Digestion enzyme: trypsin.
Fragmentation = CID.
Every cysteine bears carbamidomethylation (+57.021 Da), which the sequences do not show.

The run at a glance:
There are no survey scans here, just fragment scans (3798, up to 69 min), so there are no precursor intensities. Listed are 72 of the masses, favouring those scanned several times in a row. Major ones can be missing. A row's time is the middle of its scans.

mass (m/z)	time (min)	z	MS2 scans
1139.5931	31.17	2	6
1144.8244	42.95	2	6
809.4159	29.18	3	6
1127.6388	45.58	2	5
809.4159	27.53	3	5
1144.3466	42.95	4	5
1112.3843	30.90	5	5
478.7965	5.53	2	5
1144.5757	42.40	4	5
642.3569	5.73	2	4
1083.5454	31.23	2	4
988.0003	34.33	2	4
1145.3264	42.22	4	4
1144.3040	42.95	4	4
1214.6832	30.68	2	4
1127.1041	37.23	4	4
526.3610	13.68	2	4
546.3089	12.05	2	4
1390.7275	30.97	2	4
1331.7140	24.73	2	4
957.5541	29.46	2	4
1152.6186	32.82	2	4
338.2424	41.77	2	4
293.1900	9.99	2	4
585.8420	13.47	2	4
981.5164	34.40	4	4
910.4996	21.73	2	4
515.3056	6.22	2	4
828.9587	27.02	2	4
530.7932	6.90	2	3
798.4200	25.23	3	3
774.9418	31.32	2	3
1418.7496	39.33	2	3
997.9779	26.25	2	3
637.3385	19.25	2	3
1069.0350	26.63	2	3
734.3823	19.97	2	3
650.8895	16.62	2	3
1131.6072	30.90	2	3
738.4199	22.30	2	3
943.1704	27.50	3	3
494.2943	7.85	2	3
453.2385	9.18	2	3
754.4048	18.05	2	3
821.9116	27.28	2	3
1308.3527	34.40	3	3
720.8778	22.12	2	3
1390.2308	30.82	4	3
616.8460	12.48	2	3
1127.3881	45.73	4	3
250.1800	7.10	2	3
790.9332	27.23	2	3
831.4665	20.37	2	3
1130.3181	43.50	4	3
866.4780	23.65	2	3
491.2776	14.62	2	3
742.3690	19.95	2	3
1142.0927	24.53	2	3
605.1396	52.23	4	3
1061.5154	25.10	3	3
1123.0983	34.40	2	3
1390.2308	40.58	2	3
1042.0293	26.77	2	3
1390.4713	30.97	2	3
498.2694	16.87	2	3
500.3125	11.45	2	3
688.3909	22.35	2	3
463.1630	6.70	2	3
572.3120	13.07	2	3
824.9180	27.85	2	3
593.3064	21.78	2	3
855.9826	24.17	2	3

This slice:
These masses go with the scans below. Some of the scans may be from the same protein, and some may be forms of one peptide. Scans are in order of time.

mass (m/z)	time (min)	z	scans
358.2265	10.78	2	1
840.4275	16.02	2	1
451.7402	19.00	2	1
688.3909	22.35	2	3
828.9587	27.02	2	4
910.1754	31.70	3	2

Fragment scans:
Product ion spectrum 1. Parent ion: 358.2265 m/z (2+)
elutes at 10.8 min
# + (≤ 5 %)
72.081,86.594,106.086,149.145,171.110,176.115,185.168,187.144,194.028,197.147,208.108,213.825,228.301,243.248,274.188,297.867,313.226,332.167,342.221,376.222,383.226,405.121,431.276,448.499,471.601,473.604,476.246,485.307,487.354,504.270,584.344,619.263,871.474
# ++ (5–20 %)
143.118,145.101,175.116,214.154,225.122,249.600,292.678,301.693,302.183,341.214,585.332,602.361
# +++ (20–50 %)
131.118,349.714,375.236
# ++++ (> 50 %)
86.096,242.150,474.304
Marked peaks:
immonium L/I 86.096
y4 474.304
b3 242.150
y3 375.236
p-NH3(2+) 349.714
y6 602.361
b4 341.214
y6-H2O(2+) 292.678
a2 143.118
y1 175.116
y6-NH3 585.332
a3 214.154
a4 313.226
y6-H2O 584.344
immonium V 72.081
b2 171.110
y2 274.188
Match: LGAVTVR
ID confidence: confident

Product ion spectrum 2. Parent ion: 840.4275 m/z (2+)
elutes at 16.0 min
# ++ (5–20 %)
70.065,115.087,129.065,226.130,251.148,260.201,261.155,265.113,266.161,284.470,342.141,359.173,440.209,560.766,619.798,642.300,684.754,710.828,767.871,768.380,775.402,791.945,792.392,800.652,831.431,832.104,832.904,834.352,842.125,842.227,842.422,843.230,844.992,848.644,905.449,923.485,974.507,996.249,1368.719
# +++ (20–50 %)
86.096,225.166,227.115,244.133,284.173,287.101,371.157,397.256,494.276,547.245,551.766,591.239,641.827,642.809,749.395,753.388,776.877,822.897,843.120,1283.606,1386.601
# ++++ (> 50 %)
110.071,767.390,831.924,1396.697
Marked peaks:
p-NH3(2+) 831.924
immonium H 110.071
b13(2+) 767.390
b12 1396.697
b11 1283.606
y2 284.173
b2-NH3 227.115
y3 397.256
b10-H2O(2+) 551.766
immonium L/I 86.096
b8 905.449
b10(2+) 560.766
y2-H2O 266.161
int. LH 251.148
p-H2O(2+) 831.431
b3-NH3 342.141
b2-H2O 226.130
b11(2+) 642.300
b3 359.173
y6 775.402
Match: SRDASFIQNTYLHK
ID confidence: probable

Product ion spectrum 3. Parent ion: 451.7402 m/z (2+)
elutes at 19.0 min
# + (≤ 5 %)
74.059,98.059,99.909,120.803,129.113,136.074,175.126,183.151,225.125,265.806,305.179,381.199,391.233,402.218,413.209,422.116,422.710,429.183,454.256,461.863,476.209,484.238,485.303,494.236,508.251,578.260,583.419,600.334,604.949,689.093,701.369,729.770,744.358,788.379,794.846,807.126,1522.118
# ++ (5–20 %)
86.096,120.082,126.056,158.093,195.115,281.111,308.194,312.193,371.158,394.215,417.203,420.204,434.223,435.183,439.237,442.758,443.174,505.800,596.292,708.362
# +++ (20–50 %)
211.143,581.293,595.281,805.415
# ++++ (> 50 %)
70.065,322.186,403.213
Marked peaks:
y2 322.186
y7(2+) 403.213
immonium P 70.065
b6 581.293
y7 805.415
int. PL 211.143
y5 595.281
y7-H2O(2+) 394.215
y6 708.362
immonium L/I 86.096
y1-NH3 158.093
b3 308.194
b2 195.115
immonium F 120.082
int. PLT 312.193
int. PLTGD 484.238
y7-NH3 788.379
immonium R 129.113
y4 494.236
y5-NH3 578.260
immonium T 74.059
b4-H2O 391.233
Match: PPLTGDFR
ID confidence: confident

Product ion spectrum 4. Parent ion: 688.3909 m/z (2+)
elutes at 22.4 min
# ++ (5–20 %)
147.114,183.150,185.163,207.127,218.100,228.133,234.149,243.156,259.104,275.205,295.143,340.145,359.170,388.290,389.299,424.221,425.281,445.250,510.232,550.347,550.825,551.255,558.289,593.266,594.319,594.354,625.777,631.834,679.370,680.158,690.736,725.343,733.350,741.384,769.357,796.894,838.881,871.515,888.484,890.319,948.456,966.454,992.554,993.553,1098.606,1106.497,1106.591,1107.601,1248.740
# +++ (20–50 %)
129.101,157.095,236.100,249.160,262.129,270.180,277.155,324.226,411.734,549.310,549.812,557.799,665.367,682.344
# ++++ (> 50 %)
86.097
Marked peaks:
immonium L/I 86.097
b3 270.180
a2 129.101
b2 157.095
y1 147.114
p-H2O(2+) 679.370
y3 388.290
y2 275.205
int. LNM 359.170
y8 992.554
y9 1106.591
Match: GVLNMMQITIKK
ID confidence: confident

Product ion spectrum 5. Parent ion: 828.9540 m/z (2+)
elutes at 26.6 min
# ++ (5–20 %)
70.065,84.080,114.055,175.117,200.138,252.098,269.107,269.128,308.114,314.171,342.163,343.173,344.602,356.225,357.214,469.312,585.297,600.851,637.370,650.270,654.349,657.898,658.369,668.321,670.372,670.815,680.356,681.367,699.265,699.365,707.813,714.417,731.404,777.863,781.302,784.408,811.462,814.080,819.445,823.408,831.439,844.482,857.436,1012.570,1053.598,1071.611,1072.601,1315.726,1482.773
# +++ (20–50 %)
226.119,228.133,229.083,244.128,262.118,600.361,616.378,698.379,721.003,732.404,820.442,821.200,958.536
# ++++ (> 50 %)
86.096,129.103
Marked peaks:
immonium L/I 86.096
p-NH3(2+) 820.442
y10(2+) 600.361
y5 616.378
y8 958.536
y6 731.404
y12(2+) 714.417
y7 844.482
int. IDK 357.214
y1 175.117
immonium K-NH3 84.080
b6-H2O 681.367
y9 1071.611
int. KLNI 469.312
b6 699.365
b13 1482.773
y9-H2O 1053.598
Match: (carb)-ADIDKLNIDSIIQR
ID confidence: likely

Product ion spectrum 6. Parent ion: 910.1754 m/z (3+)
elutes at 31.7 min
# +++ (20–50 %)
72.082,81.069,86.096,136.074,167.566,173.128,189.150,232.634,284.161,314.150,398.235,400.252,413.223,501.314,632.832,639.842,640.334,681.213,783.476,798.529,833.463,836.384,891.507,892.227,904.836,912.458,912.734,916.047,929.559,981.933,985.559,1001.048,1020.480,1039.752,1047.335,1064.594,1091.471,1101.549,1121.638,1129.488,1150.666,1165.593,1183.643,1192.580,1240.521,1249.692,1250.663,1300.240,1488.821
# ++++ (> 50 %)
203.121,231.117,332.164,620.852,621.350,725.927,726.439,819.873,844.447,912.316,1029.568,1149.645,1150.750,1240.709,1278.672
Marked peaks: nothing assigned
Match: not identified

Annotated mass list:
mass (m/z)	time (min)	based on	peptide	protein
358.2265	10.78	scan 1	LGAVTVR	-
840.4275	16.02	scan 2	SRDASFIQNTYLHK	-
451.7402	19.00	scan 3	PPLTGDFR	-
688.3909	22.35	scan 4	GVLNMMQITIKK	-
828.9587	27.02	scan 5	(carb)-ADIDKLNIDSIIQR (uncertain)	PPP1CC, if the peptide is right
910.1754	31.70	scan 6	unlabelled	-